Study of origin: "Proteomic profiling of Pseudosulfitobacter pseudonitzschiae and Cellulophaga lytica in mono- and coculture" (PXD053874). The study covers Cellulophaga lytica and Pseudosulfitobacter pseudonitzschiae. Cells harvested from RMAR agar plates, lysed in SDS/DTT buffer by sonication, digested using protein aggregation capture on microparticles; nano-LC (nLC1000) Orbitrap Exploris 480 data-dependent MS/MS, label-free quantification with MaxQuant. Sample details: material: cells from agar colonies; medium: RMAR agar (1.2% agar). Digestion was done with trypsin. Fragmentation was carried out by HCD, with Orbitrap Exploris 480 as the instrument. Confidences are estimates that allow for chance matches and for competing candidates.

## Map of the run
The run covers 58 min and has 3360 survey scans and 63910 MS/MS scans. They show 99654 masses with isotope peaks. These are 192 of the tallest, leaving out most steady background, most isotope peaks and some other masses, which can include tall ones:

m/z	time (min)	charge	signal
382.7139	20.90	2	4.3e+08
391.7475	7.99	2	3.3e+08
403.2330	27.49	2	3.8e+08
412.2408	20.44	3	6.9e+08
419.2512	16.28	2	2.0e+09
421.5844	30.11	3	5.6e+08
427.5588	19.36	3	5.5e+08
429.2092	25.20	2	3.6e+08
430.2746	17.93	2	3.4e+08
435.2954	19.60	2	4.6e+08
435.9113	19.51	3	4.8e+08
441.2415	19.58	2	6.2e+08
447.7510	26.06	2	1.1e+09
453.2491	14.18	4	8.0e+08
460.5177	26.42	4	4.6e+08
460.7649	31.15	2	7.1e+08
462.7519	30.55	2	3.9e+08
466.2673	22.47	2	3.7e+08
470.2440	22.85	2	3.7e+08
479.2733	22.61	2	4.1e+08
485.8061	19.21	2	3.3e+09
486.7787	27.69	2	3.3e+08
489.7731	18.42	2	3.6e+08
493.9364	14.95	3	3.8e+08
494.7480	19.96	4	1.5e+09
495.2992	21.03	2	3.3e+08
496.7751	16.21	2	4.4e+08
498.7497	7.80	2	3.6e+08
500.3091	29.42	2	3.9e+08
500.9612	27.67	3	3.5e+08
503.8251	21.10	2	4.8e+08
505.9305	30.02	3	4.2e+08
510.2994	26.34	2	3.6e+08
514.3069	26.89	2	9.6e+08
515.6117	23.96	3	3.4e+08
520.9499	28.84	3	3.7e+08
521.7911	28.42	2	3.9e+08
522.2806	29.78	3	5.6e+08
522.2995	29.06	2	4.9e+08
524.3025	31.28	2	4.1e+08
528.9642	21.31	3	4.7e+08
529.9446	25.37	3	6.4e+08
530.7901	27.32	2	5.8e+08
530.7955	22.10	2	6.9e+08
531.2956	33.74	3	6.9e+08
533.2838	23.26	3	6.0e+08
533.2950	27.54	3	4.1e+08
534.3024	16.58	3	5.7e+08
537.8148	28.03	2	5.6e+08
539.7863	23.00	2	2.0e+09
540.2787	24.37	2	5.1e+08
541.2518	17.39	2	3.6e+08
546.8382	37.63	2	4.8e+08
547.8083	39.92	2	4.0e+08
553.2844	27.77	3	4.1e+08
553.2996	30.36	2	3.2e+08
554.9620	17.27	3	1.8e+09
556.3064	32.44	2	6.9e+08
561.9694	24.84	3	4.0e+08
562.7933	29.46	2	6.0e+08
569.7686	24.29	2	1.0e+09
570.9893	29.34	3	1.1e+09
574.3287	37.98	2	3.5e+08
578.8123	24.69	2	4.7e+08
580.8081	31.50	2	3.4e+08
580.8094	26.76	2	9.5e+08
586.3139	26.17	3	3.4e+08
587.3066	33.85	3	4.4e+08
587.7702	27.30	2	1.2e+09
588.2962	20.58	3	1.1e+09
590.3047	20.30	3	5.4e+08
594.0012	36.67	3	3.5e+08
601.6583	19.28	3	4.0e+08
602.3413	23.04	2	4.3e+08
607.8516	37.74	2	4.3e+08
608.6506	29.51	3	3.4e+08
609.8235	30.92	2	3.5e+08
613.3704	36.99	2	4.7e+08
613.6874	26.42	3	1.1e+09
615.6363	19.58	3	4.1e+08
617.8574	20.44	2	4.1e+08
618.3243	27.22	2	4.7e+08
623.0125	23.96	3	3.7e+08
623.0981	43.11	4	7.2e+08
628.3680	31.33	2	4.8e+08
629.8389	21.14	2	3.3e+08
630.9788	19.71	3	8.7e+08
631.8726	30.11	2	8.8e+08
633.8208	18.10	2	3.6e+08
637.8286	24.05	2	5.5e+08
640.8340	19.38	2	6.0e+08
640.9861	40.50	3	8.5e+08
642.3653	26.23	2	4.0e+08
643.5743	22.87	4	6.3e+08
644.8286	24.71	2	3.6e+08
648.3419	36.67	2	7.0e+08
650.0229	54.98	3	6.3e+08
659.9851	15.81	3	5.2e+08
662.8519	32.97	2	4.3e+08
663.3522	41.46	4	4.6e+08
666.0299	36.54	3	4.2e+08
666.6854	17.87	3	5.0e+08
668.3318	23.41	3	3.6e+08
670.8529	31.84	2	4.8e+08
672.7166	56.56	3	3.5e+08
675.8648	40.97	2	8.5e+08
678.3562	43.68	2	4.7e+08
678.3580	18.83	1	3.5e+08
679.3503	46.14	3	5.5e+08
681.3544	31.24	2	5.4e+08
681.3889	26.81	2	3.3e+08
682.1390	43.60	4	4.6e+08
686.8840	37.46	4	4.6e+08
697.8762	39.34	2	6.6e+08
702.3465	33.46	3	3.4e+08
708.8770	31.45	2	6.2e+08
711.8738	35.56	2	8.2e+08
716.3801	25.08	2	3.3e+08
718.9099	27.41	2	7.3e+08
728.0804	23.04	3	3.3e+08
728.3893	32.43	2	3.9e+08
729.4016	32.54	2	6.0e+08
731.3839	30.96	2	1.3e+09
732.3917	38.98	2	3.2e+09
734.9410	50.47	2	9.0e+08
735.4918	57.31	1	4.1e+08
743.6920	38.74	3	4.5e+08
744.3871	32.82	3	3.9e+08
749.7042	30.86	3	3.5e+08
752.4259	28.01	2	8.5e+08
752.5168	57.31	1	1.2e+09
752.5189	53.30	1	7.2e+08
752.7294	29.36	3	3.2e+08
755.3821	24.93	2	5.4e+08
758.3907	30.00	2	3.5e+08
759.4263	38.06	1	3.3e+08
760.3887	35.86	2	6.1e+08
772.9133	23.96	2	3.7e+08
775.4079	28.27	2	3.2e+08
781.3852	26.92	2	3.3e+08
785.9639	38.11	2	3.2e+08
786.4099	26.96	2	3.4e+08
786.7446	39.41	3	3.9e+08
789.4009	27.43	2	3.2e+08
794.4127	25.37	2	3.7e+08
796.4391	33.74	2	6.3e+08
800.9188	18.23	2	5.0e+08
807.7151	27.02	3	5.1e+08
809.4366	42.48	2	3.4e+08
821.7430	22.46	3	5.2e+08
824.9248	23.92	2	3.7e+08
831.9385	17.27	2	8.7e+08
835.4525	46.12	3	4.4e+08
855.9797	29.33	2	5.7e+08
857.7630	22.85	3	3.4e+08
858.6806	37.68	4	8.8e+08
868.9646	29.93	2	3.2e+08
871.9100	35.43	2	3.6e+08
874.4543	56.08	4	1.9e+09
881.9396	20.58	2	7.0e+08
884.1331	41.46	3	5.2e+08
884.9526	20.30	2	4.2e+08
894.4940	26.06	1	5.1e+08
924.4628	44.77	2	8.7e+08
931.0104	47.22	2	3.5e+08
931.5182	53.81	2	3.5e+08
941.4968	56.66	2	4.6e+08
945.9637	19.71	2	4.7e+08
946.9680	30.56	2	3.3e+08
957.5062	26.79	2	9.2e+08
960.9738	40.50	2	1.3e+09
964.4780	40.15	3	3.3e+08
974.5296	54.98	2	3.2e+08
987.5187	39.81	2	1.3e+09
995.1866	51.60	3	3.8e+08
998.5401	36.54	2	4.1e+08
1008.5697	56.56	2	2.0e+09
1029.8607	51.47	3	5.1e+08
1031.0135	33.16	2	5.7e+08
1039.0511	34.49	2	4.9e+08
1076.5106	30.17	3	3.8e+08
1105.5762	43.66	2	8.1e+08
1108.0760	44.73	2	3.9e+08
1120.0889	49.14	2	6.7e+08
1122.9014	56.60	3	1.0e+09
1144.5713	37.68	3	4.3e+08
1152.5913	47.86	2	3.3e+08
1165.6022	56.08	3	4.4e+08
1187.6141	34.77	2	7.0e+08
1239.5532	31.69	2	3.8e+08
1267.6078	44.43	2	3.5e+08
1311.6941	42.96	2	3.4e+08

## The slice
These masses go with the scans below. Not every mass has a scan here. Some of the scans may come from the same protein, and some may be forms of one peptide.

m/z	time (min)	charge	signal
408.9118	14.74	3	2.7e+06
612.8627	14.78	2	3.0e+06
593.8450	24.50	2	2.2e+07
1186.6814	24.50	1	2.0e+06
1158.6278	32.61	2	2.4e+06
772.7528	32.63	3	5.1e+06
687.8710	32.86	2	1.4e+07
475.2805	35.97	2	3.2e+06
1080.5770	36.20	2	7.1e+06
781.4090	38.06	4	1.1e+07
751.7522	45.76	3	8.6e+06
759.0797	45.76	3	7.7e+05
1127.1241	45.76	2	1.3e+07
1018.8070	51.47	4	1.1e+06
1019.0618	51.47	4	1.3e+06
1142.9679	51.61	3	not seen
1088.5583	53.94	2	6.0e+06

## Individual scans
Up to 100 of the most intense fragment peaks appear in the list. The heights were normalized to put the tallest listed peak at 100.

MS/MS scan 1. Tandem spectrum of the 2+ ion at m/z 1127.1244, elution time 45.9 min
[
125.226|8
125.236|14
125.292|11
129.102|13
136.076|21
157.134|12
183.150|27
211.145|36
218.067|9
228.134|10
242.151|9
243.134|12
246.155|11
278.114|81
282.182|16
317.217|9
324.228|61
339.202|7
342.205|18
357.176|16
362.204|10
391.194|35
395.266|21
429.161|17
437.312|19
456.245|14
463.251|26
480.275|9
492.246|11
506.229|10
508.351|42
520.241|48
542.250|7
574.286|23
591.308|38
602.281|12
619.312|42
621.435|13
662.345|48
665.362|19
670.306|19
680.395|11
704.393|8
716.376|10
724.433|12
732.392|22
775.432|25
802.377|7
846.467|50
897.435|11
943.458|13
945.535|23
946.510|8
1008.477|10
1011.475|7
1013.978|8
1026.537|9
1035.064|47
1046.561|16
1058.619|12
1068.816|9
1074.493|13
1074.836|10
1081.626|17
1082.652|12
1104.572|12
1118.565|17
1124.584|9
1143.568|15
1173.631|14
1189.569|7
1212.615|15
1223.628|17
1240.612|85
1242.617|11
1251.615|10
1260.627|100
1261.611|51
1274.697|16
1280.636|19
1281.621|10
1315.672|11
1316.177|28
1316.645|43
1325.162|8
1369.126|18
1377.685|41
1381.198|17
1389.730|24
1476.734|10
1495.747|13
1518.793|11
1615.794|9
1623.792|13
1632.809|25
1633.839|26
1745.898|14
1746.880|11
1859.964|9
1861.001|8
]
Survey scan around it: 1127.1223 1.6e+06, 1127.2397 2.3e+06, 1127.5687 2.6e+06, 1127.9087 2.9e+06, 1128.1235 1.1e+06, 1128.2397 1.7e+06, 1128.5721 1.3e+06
ID: AIPILLNEDTDLVALAQTGTGK
Est. probability: 99%
What each peak is: {"y1-18": 129.102, "a2": 157.134, "b3": 282.182, "int(IPI)": 324.228, "int(LNE)": 357.176, "y4": 362.204, "b4": 395.266, "int(IPIL)": 437.312, "y5": 463.251, "b5": 508.351, "y6-17": 574.286, "y6": 591.308, "b6": 621.435, "y7": 662.345, "int(PILLNE)": 680.395, "y8": 775.432, "y9": 846.467, "y10": 945.535, "y20-17^2": 1026.537, "y20^2": 1035.064, "y11": 1058.619, "y12": 1173.631, "y13": 1274.697, "y14": 1389.730, "y16-17": 1615.794, "y16": 1632.809, "y17": 1745.898}
Likely interfering peptide: YNIEVIQPSEDIQNLFVHPSIYDANYGIK, charge 3, m/z 1127.24; its peaks: b2 278.114, y3 317.217, b4 520.241, b5 619.312, y6 665.362, b6 732.392, y8 943.458, y10 1143.568, y12 1377.685

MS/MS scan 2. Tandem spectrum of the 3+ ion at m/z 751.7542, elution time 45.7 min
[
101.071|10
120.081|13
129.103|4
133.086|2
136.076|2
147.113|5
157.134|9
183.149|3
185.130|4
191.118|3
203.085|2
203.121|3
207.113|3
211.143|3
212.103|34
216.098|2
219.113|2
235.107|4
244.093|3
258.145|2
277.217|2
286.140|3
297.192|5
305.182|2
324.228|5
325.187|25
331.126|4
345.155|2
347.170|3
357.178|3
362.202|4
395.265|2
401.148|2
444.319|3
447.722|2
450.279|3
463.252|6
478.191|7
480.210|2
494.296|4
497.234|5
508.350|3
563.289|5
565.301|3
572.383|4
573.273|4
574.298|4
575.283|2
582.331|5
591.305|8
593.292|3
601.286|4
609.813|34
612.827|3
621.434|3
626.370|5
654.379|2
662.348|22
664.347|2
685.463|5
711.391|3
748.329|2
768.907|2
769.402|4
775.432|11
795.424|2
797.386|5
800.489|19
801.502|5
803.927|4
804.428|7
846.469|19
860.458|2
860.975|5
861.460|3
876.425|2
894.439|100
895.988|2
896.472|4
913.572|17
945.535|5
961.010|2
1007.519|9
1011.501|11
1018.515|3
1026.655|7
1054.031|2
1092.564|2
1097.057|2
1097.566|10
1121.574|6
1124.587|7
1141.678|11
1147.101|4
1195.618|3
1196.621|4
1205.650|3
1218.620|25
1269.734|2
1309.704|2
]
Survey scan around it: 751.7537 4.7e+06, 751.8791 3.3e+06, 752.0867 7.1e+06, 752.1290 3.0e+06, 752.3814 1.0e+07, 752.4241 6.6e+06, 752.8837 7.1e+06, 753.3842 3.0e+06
Same neutral mass as scan 1, in a different charge state and at about the same time. Recurring here: scan 1's b6, y4, y5, y6, y7, y8, y9 and y10.
ID: AIPILLNEDTDLVALAQTGTGK
Est. probability: 99%
What each peak is: {"Imm-Q": 101.071, "y1-18": 129.103, "y1": 147.113, "a2": 157.134, "b2": 185.130, "y3": 305.182, "y4": 362.202, "b4": 395.265, "y5": 463.252, "b5": 508.350, "y6": 591.305, "b6": 621.434, "y7": 662.348, "y8": 775.432, "y9": 846.469, "y10": 945.535, "b11": 1195.618, "b11 iso1": 1196.621}
Likely interfering peptide: DGLPNIPGMDSLFK, charge 2, m/z 752.38; its peaks: b3 286.140, y4 494.296, b5 497.234, y7 797.386, y8 894.439, y9 1007.519, y10 1121.574, y11 1218.620

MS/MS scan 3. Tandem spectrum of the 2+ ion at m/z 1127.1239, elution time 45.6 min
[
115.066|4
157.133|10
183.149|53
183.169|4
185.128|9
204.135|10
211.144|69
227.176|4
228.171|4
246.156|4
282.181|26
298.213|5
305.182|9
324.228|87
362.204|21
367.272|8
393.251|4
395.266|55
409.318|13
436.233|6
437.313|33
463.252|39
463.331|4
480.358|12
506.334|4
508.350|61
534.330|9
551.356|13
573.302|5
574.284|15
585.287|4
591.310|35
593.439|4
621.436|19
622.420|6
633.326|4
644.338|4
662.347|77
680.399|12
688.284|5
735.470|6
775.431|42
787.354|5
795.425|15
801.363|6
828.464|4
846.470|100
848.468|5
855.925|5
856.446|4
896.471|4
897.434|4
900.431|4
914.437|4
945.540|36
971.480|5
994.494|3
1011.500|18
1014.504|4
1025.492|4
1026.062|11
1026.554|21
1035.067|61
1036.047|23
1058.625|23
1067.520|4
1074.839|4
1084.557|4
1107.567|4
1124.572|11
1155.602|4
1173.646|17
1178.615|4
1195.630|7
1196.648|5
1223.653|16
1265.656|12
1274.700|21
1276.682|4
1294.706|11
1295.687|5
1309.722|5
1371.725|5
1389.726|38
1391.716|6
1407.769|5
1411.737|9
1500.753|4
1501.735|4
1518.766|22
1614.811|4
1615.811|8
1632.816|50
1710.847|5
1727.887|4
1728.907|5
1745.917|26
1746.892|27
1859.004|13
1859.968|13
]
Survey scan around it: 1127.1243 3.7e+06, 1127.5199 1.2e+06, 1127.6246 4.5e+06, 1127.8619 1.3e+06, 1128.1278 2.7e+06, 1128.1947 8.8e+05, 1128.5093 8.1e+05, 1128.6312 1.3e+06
Same precursor as scan 1 and at about the same time. The peaks in common include that scan's y10, y11, y12, y13, y14, y16, y17 and y20^2.
ID: AIPILLNEDTDLVALAQTGTGK
Est. probability: 99%
What each peak is: {"a2": 157.133, "int(IP-28)": 183.149, "b2": 185.128, "y2": 204.135, "int(IP)": 211.144, "int(IL)": 227.176, "b3": 282.181, "y3": 305.182, "int(IPI)": 324.228, "y4": 362.204, "a4": 367.272, "b4": 395.266, "int(IPIL)": 437.313, "y5": 463.252, "a5": 480.358, "b5": 508.350, "int(PILLN)": 551.356, "y6-18": 573.302, "y6-17": 574.284, "y6": 591.310, "a6": 593.439, "b6": 621.436, "y7-18": 644.338, "y7": 662.347, "int(PILLNE)": 680.399, "b7": 735.470, "y8": 775.431, "y9-18": 828.464, "y9": 846.470, "y10": 945.540, "y20-18^2": 1026.062, "y20-17^2": 1026.554, "y20^2": 1035.067, "y11": 1058.625, "y12": 1173.646, "b11": 1195.630, "y13": 1274.700, "y14-18": 1371.725, "y14": 1389.726, "b13": 1407.769, "y15-18": 1500.753, "y15-17": 1501.735, "y15": 1518.766, "y16-18": 1614.811, "y16": 1632.816, "y17-18": 1727.887, "y17": 1745.917}

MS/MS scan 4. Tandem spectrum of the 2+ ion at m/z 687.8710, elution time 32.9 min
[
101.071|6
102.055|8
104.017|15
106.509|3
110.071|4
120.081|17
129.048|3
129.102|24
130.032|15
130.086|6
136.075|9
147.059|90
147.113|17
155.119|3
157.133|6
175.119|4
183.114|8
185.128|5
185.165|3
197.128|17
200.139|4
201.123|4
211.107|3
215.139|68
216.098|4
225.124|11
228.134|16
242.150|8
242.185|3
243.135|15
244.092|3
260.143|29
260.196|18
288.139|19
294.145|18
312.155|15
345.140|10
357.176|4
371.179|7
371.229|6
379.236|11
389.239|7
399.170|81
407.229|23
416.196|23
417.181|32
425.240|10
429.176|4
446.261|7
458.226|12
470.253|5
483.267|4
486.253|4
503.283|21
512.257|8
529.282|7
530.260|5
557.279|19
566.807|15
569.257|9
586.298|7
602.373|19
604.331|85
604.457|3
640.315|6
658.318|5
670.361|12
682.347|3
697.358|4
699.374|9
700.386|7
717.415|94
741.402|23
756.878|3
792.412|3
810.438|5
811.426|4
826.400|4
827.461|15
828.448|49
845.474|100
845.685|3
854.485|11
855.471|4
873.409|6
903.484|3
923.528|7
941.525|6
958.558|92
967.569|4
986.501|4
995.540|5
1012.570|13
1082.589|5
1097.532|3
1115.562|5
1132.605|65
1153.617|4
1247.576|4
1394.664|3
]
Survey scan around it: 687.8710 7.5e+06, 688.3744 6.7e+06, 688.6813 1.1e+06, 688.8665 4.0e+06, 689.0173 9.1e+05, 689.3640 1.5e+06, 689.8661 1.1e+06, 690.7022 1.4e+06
ID: ELC[+71.0371]LQITNELK
Est. probability: 90%
What each peak is: {"Imm-Q": 101.071, "a1": 102.055, "y1-18": 129.102, "y1-17": 130.086, "y1": 147.113, "a2": 215.139, "int(TN)": 216.098, "b2-18": 225.124, "int(LQ)": 242.150, "y2-18": 242.185, "b2": 243.135, "int(NE)": 244.092, "int(LC[+71.0371]-28)": 260.143, "y2": 260.196, "int(LC[+71.0371])": 288.139, "int(TNE)": 345.140, "int(NEL)": 357.176, "y3-18": 371.229, "y3": 389.239, "b3-18": 399.170, "int(C[+71.0371]LQ)": 416.196, "b3": 417.181, "int(ITNE)": 458.226, "y4-17": 486.253, "y4": 503.283, "b4-18": 512.257, "int(LC[+71.0371]LQ)": 529.282, "b4": 530.260, "y9^2": 566.807, "y5": 604.331, "b5-18": 640.315, "b5": 658.318, "y6-17": 700.386, "y6": 717.415, "y7-18": 827.461, "y7-17": 828.448, "y7": 845.474, "y8-17": 941.525, "y8": 958.558, "b8": 986.501, "b9-18": 1097.532, "y9": 1132.605}

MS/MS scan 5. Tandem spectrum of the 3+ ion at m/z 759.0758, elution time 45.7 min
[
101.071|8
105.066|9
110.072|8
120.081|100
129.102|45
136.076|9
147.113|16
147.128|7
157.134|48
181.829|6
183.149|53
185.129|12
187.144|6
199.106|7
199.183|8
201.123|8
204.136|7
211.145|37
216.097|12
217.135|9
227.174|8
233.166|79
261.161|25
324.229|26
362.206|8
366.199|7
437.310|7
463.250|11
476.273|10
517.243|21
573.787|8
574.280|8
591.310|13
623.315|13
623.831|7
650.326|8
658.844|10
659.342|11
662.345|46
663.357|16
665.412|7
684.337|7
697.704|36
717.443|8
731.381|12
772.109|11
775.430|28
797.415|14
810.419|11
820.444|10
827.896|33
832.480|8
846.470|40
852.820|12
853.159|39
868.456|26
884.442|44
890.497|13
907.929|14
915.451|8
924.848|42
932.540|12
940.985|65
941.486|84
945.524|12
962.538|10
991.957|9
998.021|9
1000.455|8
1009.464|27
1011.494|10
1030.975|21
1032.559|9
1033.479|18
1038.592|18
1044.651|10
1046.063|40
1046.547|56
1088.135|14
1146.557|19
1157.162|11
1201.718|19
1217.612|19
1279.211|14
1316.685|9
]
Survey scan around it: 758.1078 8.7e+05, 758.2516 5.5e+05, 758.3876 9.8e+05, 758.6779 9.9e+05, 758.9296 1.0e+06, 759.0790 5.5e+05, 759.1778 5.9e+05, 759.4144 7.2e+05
Against scan 2, this peptide measures about 21.96 Da heavier. The peaks in common include that scan's y1, y4, y5, y6, y7, y8, y9 and y10.
ID: AIPILLNEDTDLVALAQTGTGK with a sodium ion in place of a proton (+21.982 Da) (unlocalised)
Est. probability: 90%
What each peak is: {"Imm-Q": 101.071, "y1-18": 129.102, "y1": 147.113, "a2": 157.134, "b2": 185.129, "y2": 204.136, "int(GTG)": 216.097, "int(IPI)": 324.229, "y4": 362.206, "int(IPIL)": 437.310, "y5": 463.250, "y6-17": 574.280, "y6": 591.310, "y7": 662.345, "y20^3": 697.704, "y8": 775.430, "y16^2": 827.896, "y9": 846.470, "y17^2": 884.442, "y18^2": 940.985, "y18^2 iso1": 941.486, "y10": 945.524, "y20^2": 1046.063, "b11": 1217.612}

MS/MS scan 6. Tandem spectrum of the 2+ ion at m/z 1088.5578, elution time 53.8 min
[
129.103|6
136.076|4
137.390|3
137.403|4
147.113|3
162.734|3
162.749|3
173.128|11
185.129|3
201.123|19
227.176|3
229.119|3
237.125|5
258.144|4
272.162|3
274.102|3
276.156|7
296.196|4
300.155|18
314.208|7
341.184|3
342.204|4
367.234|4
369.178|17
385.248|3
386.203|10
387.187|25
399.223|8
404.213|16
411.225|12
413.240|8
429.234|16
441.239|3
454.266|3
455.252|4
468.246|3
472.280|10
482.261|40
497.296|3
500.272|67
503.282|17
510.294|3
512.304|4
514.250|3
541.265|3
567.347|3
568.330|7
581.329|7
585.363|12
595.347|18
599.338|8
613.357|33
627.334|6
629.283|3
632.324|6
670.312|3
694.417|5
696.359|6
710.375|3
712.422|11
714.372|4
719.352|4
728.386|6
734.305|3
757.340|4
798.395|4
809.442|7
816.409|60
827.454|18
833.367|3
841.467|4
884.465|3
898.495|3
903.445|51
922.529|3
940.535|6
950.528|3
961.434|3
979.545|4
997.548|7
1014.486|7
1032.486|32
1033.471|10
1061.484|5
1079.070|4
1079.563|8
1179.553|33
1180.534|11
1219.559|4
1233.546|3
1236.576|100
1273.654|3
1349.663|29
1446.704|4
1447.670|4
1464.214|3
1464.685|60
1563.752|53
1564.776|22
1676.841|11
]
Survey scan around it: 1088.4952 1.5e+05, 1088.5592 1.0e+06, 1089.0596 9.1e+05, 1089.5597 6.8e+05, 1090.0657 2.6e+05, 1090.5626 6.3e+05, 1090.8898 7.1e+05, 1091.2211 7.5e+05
ID: SLLDAIVDLGFESPSEVQEK
Est. probability: 99%
What each peak is: {"y1-18": 129.103, "y1": 147.113, "a2": 173.128, "int(AI)": 185.129, "b2": 201.123, "int(LL)": 227.176, "int(LD)": 229.119, "y2-18": 258.144, "y2": 276.156, "b3-18": 296.196, "int(LDA)": 300.155, "b3": 314.208, "int(LLD)": 342.204, "y3-18": 386.203, "y3-17": 387.187, "int(DAIV)": 399.223, "y3": 404.213, "b4-18": 411.225, "int(LLDA)": 413.240, "b4": 429.234, "a5": 472.280, "b5-18": 482.261, "b5": 500.272, "y4": 503.282, "int(PSEVQ)": 541.265, "a6": 585.363, "b6-18": 595.347, "b6": 613.357, "y5": 632.324, "b7-18": 694.417, "b7": 712.422, "y6": 719.352, "y7-18": 798.395, "b8-18": 809.442, "y7": 816.409, "b8": 827.454, "y8": 903.445, "b9-18": 922.529, "b9": 940.535, "b10-18": 979.545, "b10": 997.548, "y9": 1032.486, "y10": 1179.553, "y11-17": 1219.559, "y11": 1236.576, "y12": 1349.663, "y13-17": 1447.670, "y13": 1464.685, "y14": 1563.752, "y15": 1676.841}

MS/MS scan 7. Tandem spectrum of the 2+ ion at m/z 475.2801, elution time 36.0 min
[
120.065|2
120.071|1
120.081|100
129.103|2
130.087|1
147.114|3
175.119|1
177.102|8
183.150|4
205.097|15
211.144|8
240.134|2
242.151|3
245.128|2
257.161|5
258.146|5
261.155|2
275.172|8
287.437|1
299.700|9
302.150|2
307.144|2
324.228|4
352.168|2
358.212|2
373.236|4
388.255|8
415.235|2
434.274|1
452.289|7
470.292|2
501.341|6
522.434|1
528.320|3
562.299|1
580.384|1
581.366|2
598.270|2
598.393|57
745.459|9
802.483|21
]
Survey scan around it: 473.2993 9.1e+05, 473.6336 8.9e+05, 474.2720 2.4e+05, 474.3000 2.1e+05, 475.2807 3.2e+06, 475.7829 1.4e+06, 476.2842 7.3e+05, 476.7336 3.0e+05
ID: FGFPLIQK
Est. probability: 99%
What each peak is: {"Imm-F": 120.081, "y1-18": 129.103, "y1-17": 130.087, "y1": 147.114, "a2": 177.102, "int(PL-28)": 183.150, "b2": 205.097, "int(PL)": 211.144, "int(IQ)": 242.151, "int(FP)": 245.128, "y2-18": 257.161, "y2-17": 258.146, "y2": 275.172, "y5^2": 299.700, "int(GFP)": 302.150, "int(PLI)": 324.228, "b3": 352.168, "int(FPL)": 358.212, "y6^2": 373.236, "y3": 388.255, "int(GFPL)": 415.235, "int(PLIQ)": 452.289, "y4": 501.341, "b5": 562.299, "y5-17": 581.366, "y5": 598.393, "y6": 745.459, "y7": 802.483}

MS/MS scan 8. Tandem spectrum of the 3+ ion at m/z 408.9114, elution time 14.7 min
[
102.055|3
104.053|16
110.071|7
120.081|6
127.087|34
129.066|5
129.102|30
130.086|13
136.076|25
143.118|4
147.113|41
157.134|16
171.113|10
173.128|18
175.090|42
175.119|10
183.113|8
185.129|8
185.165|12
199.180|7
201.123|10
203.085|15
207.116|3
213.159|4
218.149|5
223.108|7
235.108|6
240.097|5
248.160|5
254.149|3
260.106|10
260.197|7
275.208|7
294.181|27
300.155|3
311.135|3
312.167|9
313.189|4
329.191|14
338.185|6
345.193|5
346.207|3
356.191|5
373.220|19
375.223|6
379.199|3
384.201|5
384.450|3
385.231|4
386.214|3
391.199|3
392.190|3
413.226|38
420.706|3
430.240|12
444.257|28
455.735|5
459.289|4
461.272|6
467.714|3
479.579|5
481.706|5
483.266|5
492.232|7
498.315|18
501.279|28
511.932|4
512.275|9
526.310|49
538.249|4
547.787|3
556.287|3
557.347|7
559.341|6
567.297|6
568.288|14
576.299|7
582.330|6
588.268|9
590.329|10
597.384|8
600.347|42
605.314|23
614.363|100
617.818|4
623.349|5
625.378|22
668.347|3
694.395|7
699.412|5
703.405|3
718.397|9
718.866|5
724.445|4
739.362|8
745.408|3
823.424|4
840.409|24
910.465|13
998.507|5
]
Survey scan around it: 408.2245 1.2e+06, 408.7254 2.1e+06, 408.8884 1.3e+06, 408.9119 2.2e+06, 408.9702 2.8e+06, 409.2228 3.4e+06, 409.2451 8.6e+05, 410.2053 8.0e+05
ID: RGAQIVVATPGR
Est. probability: 99%
What each peak is: {"y1": 175.119, "b4^2": 207.116, "y3-17": 312.167, "b6^2": 313.189, "y3": 329.191, "a4": 385.231, "b4": 413.226, "y4": 430.240, "y5-18": 483.266, "a5": 498.315, "y5": 501.279, "b5": 526.310, "y6-18": 582.330, "a6": 597.384, "y6": 600.347, "b6": 625.378, "y7": 699.412, "b7": 724.445}
Likely interfering peptide: LASITYDGEKK, charge 3, m/z 408.89; its peaks: y1 147.113, b2 185.129, y2 275.208, y4 461.272, y5 576.299, y6 739.362, y7 840.409

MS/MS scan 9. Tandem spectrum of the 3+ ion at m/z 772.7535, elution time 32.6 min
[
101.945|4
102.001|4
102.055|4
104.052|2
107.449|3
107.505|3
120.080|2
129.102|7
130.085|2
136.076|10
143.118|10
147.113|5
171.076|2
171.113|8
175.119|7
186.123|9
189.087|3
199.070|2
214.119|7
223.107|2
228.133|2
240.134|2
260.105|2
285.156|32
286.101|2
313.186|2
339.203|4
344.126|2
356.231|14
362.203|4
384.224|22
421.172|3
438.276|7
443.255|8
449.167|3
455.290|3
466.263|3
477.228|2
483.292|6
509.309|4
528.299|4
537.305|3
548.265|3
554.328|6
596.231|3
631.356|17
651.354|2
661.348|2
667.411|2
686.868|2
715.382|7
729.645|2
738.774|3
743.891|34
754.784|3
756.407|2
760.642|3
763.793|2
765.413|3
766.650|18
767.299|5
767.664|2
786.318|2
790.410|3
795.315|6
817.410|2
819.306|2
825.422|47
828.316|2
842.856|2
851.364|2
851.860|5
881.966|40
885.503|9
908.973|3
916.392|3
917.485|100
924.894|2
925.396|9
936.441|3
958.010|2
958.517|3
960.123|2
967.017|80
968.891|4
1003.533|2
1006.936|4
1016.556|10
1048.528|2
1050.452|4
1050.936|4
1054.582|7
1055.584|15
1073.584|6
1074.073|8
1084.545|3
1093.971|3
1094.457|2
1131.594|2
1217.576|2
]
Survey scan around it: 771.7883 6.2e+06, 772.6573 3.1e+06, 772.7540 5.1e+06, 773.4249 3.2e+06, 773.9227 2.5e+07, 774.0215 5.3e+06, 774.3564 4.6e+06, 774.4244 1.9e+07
ID: GLNVVAIYGGASITDQANQIRR
Est. probability: 99%
What each peak is: {"Imm-Y": 136.076, "a2": 143.118, "b2": 171.113, "y1": 175.119, "int(NV-28)": 186.123, "int(NV)": 214.119, "int(LN)": 228.133, "b3": 285.156, "int(NVV)": 313.186, "a4": 356.231, "b4": 384.224, "y7^2": 443.255, "b5-17": 466.263, "b5": 483.292, "b6-17": 537.305, "b6": 554.328, "y11^2": 651.354, "b7": 667.411, "y12^2": 686.868, "y13^2": 715.382, "y14^2": 743.891, "y15^2": 825.422, "y16^2": 881.966, "y7": 885.503, "y17-17^2": 908.973, "y17^2": 917.485, "y18-18^2": 958.010, "y18-18^2 iso1": 958.517, "y18^2": 967.017, "y19^2": 1016.556, "y9-17": 1084.545}

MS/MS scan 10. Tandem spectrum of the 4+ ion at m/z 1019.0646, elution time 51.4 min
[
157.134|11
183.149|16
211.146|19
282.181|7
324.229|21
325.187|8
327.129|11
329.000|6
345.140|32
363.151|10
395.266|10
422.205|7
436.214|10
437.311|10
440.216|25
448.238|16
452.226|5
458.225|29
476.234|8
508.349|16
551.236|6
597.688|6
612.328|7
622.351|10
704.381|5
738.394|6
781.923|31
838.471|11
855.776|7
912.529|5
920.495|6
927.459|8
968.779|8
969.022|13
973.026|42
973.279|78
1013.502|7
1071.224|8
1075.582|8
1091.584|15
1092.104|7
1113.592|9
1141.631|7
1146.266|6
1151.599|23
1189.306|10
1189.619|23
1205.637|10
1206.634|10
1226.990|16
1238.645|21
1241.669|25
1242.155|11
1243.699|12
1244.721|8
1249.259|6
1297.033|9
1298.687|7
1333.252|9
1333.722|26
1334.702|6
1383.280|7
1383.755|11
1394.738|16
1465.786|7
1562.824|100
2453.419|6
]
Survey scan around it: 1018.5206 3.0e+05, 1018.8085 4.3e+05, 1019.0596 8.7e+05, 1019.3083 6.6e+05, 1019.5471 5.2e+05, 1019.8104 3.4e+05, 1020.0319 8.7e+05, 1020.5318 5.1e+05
ID: AIPILLNEDTDLVALAQTGTGKTAAFGFPLIQKIDSSSR at M+1
Est. probability: 55%
What each peak is: {"a2": 157.134, "b3": 282.181, "b4": 395.266, "y4": 436.214, "y8-17^2": 452.226, "b5": 508.349, "y5": 551.236, "y11^2": 622.351, "y23^2": 1205.637, "y11": 1243.699}

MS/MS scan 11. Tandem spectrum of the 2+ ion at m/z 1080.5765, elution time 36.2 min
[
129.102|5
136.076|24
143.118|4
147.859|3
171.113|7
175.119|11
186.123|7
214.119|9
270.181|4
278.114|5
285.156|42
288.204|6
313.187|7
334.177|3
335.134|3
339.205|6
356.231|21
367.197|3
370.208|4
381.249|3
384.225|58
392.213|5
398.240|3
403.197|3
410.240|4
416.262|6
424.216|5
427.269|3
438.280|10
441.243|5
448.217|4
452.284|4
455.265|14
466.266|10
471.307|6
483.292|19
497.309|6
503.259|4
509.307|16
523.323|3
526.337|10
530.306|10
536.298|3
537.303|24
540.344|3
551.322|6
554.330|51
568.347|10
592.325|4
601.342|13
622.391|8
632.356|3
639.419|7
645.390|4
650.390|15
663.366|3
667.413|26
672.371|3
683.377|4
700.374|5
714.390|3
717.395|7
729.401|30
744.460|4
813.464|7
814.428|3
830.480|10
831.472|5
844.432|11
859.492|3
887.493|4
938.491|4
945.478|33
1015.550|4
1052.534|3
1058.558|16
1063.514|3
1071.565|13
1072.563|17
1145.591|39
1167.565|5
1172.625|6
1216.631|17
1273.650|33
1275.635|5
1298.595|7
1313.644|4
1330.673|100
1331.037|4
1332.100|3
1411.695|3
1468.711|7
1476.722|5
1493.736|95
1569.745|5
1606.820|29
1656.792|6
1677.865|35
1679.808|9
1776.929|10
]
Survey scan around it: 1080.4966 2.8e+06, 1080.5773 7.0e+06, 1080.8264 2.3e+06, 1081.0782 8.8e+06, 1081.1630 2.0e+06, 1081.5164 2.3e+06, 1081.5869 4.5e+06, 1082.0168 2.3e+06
Relative to scan 9, this peptide measures about 156.10 Da lighter. The peaks in common include scan 9's b2, b3, b4, b5, b6, b7 and y1. Shifted by that mass, divided by the ion's charge: scan 9's y7 to 729.401 (y6 here), y19^2 to 938.491 (y18^2 here).
ID: GLNVVAIYGGASITDQANQIR
Est. probability: 99%
What each peak is: {"Imm-Y": 136.076, "a2": 143.118, "b2": 171.113, "y1": 175.119, "int(NV-28)": 186.123, "int(NV)": 214.119, "int(VVA)": 270.181, "int(YGG)": 278.114, "b3": 285.156, "y2": 288.204, "int(NVV)": 313.187, "int(IYG)": 334.177, "a4": 356.231, "b4-17": 367.197, "b4": 384.225, "y3": 416.262, "b5-17": 466.266, "b5": 483.292, "a6": 526.337, "y4": 530.306, "b6-17": 537.303, "b6": 554.330, "y5": 601.342, "a7": 639.419, "b7-17": 650.390, "b7": 667.413, "y6": 729.401, "b8": 830.480, "y7": 844.432, "b9": 887.493, "y18^2": 938.491, "y8": 945.478, "b11": 1015.550, "y9": 1058.558, "precursor-18^2": 1071.565, "y10": 1145.591, "y11": 1216.631, "y12": 1273.650, "y13-17": 1313.644, "y13": 1330.673, "y14-17": 1476.722, "y14": 1493.736, "y15": 1606.820, "y16": 1677.865, "y17": 1776.929}
Likely interfering peptide: YGATLSTGLMDNGFAATVSASK, charge 2, m/z 1081.52; its peaks: y4 392.213, y7 663.366, y11 1052.534, y12 1167.565, y14 1411.695, y15 1468.711, y17 1656.792

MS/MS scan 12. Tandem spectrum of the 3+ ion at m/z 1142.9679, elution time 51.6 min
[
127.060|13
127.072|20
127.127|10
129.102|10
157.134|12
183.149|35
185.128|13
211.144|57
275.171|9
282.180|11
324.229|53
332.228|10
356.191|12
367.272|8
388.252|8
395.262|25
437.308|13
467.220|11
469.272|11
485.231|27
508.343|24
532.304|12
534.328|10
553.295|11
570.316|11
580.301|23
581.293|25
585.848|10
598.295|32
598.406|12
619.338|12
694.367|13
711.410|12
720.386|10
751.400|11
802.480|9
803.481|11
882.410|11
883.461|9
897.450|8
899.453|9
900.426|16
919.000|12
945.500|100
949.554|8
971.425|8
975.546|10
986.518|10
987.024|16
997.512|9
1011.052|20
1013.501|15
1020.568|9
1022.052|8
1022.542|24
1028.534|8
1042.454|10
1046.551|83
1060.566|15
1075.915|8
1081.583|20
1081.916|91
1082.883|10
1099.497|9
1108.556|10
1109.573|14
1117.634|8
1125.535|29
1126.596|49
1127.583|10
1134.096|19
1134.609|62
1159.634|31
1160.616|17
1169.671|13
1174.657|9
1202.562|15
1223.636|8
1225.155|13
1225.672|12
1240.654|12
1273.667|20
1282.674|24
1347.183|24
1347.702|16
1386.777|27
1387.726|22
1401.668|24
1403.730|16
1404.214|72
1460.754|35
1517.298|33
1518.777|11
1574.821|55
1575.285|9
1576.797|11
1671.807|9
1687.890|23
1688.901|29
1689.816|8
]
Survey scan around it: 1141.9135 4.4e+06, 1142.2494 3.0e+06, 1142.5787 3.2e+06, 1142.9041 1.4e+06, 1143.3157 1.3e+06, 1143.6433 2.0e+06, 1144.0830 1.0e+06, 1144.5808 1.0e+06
Against scan 2, this peptide measures about 1173.64 Da heavier. The peaks in common include scan 2's b2, b4 and b5.
ID: AIPILLNEDTDLVALAQTGTGKTAAFGFPLIQK
Est. probability: 90%
What each peak is: {"y1-18": 129.102, "a2": 157.134, "b2": 185.128, "y2": 275.171, "b3": 282.180, "a4": 367.272, "y3": 388.252, "b4": 395.262, "b5": 508.343, "y7": 802.480, "y8": 949.554, "y31^3": 1081.583, "b23-18^2": 1159.634, "y11-18": 1174.657, "y25-17^2": 1273.667, "y27^2": 1403.730}

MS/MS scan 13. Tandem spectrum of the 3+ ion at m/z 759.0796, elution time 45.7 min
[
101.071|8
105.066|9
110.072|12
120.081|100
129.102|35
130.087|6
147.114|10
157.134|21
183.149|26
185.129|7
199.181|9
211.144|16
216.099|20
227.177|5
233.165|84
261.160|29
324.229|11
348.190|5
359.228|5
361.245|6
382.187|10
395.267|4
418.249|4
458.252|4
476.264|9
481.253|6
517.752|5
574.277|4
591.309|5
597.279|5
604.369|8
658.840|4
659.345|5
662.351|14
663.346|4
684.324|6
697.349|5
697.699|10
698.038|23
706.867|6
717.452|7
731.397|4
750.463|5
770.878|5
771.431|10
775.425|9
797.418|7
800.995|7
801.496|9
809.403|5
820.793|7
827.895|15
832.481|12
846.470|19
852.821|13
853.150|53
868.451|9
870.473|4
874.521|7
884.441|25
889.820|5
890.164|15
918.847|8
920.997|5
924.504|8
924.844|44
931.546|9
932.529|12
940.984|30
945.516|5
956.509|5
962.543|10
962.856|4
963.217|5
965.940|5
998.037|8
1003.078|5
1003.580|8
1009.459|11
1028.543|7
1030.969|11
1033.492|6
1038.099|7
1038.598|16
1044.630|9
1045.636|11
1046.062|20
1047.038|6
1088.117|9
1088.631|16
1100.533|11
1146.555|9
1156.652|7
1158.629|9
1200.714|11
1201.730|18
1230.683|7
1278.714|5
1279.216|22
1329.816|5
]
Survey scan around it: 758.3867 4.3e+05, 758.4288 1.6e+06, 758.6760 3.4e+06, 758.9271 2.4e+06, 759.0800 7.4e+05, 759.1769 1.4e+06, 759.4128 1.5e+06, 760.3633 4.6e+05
ID: AIPILLNEDTDLVALAQTGTGK and a sodium ion in place of a proton (+21.982 Da), position not fixed by the fragments
Est. probability: 40%
What each peak is: {"Imm-Q": 101.071, "y1-18": 129.102, "y1-17": 130.087, "y1": 147.114, "a2": 157.134, "b2": 185.129, "b4": 395.267, "y6-17": 574.277, "y6": 591.309, "y7": 662.351, "y14-18^2": 697.349, "y15^2": 770.878, "y8": 775.425, "y16^2": 827.895, "y9": 846.470, "y17^2": 884.441, "y18^2": 940.984, "y20^2": 1046.062}

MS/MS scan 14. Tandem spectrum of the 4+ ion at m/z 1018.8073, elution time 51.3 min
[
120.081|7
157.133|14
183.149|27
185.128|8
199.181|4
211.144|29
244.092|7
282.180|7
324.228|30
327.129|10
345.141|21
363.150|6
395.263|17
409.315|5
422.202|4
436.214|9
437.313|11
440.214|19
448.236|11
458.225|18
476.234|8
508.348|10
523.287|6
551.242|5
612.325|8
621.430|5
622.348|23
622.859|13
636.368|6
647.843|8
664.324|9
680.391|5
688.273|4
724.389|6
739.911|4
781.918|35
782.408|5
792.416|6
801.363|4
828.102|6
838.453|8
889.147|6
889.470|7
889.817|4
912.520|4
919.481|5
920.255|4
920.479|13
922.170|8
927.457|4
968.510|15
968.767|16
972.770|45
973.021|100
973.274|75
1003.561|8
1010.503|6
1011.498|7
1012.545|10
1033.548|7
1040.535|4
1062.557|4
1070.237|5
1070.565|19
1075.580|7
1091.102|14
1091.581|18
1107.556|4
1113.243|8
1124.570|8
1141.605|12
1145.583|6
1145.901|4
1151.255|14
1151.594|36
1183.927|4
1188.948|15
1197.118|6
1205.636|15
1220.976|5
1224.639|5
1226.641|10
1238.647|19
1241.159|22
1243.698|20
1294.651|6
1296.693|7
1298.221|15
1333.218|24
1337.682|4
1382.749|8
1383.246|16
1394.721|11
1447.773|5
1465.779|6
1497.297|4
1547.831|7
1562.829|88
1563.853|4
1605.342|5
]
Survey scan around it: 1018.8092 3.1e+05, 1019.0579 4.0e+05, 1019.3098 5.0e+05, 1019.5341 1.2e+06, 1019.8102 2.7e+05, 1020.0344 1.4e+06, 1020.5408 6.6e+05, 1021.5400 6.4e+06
Relative to scan 12, the neutral mass is about 645.32 Da heavier. The peaks in common include scan 12's b2, b3, b4 and b5. Moved by the same mass, divided by the ion's charge: that scan's y2 to 920.479 (y8 here), y3 to 1033.548 (y9 here), y7 to 1447.773 (y13 here), y31^3 to 1296.693 (y37^3 here).
ID: AIPILLNEDTDLVALAQTGTGKTAAFGFPLIQKIDSSSR
Est. probability: 99%
What each peak is: {"Imm-F": 120.081, "a2": 157.133, "b2": 185.128, "b3": 282.180, "int(IPI)": 324.228, "b4": 395.263, "y4": 436.214, "int(IPIL)": 437.313, "b5": 508.348, "y5": 551.242, "b6": 621.430, "y11^2": 622.348, "y6": 664.324, "int(PILLNE)": 680.391, "y13^2": 724.389, "y7": 792.416, "y26^3": 889.147, "y17^2": 919.481, "y8": 920.479, "y27^3": 922.170, "y37^4": 972.770, "y37^4 iso1": 973.021, "y37^4 iso2": 973.274, "y9": 1033.548, "y20^2": 1062.557, "y31^3": 1070.237, "y31^3 iso1": 1070.565, "y32^3": 1113.243, "y22^2": 1141.605, "y33^3": 1151.255, "y33^3 iso1": 1151.594, "y34^3": 1188.948, "y23-17^2": 1197.118, "y23^2": 1205.636, "y35^3": 1226.641, "y24^2": 1241.159, "y11": 1243.698, "y37^3": 1296.693, "y26^2": 1333.218, "y27^2": 1382.749, "y27^2 iso1": 1383.246, "y13": 1447.773}
Likely interfering peptide: SSSTLPAGVYYYIINYVK, charge 2, m/z 1019.53; its peaks: b4 363.150, b5 476.234, y4 523.287, y5 636.368, y7 912.520, y8 1075.580, y9 1238.647, y13 1562.829

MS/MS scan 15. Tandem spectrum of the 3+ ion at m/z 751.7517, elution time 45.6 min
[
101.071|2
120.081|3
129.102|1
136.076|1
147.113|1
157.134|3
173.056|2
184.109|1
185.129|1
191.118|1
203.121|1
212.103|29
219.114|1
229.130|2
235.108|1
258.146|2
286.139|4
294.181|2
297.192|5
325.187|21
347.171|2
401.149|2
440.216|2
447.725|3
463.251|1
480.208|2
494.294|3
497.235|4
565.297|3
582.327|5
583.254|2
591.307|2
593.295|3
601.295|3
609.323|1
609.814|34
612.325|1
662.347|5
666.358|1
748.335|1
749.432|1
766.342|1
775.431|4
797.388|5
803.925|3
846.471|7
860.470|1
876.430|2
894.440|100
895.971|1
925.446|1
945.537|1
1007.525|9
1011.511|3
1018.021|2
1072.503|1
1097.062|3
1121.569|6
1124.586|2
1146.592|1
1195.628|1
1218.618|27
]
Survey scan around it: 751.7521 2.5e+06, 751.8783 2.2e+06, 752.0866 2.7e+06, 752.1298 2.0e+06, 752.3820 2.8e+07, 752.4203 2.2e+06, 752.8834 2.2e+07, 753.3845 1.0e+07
Same neutral mass as scan 3, at another charge and at about the same time. Shared peaks include scan 3's b2, b11, y5, y6, y7, y8, y9 and y10.
ID: AIPILLNEDTDLVALAQTGTGK
Est. probability: 90%
What each peak is: {"Imm-Q": 101.071, "y1-18": 129.102, "y1": 147.113, "a2": 157.134, "b2": 185.129, "y5": 463.251, "y6": 591.307, "y7": 662.347, "y8": 775.431, "y9": 846.471, "y10": 945.537, "b11": 1195.628}
Likely interfering peptide: DGLPNIPGMDSLFK, charge 2, m/z 752.38; its peaks: b2 173.056, b3 286.139, y2 294.181, y4 494.294, b5 497.235, y5 609.323, y7 797.388, y8 894.440, y9 1007.525, y10 1121.569, y11 1218.618

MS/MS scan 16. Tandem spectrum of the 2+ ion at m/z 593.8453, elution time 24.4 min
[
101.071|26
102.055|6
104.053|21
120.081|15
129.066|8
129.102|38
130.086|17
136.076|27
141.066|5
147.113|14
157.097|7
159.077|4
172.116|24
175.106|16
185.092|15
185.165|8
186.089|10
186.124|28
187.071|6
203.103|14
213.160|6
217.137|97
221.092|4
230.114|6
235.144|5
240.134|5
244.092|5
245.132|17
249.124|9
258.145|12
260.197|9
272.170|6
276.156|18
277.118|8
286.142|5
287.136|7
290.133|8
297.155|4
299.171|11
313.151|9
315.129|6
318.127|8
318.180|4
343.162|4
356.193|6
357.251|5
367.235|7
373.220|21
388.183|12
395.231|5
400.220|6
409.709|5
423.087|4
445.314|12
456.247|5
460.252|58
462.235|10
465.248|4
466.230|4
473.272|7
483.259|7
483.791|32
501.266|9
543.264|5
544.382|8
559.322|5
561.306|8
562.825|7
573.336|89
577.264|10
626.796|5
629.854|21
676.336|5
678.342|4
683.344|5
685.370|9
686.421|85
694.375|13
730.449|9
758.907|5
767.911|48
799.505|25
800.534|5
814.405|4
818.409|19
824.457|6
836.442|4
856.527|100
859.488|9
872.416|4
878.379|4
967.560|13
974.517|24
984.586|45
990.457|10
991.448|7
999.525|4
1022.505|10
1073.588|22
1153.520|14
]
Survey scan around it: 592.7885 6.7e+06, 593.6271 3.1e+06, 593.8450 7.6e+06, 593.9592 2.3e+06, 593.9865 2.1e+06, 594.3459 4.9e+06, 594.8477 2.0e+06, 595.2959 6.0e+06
ID: TTQGLILSPTR
Est. probability: 99%
What each peak is: {"Imm-Q": 101.071, "a2": 175.106, "b2-18": 185.092, "b2": 203.103, "int(SPT)": 286.142, "int(TQG)": 287.136, "int(QGL)": 299.171, "b3-18": 313.151, "y3-17": 356.193, "y3": 373.220, "b4": 388.183, "int(TQGL)": 400.220, "y4": 460.252, "a5": 473.272, "b5-18": 483.259, "y9-18^2": 483.791, "b5": 501.266, "y5": 573.336, "y6": 686.421, "y7": 799.505, "y8": 856.527, "y9-17": 967.560, "y9": 984.586}
Likely interfering peptide: MIFEGKVDEGEVGKLK, charge 3, m/z 593.65; its peaks: y1 147.113, b2 245.132, y2 260.197, y4 445.314, y5 544.382, y7 730.449, y8 859.488, y9 974.517, y10 1073.588

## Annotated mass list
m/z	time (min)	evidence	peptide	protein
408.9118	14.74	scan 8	RGAQIVVATPGR	RNA helicase (F0RHQ0)
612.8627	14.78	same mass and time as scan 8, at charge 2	RGAQIVVATPGR	RNA helicase (F0RHQ0)
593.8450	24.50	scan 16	TTQGLILSPTR	RNA helicase (F0RHQ0)
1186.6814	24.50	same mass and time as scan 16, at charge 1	TTQGLILSPTR	RNA helicase (F0RHQ0)
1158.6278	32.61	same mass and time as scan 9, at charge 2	GLNVVAIYGGASITDQANQIRR	RNA helicase (F0RHQ0)
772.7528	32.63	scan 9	GLNVVAIYGGASITDQANQIRR	RNA helicase (F0RHQ0)
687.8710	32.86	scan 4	ELC[+71.0371]LQITNELK	RNA helicase (F0RHQ0)
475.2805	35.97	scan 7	FGFPLIQK	RNA helicase (F0RHQ0)
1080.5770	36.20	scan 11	GLNVVAIYGGASITDQANQIR	RNA helicase (F0RHQ0)
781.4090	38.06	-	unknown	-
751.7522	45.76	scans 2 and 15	AIPILLNEDTDLVALAQTGTGK	RNA helicase (F0RHQ0)
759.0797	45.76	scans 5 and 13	AIPILLNEDTDLVALAQTGTGK with a sodium ion in place of a proton (+21.982 Da); the site is not settled	RNA helicase (F0RHQ0)
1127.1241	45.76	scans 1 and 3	AIPILLNEDTDLVALAQTGTGK	RNA helicase (F0RHQ0)
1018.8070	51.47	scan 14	AIPILLNEDTDLVALAQTGTGKTAAFGFPLIQKIDSSSR	RNA helicase (F0RHQ0)
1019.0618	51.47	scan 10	AIPILLNEDTDLVALAQTGTGKTAAFGFPLIQKIDSSSR at M+1 (uncertain)	RNA helicase (F0RHQ0), if the peptide is right
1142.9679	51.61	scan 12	AIPILLNEDTDLVALAQTGTGKTAAFGFPLIQK	RNA helicase (F0RHQ0)
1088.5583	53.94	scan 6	SLLDAIVDLGFESPSEVQEK	RNA helicase (F0RHQ0)

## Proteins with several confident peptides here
- Scans 1, 2, 3, 4, 5, 6, 7, 8, 9, 11, 12, 14, 15 and 16: 10 peptides of RNA helicase (Celly_0324, F0RHQ0). These scans cover residues 12-92 and 100-132 of its 602 residues. Scans 10 and 13 may belong here too.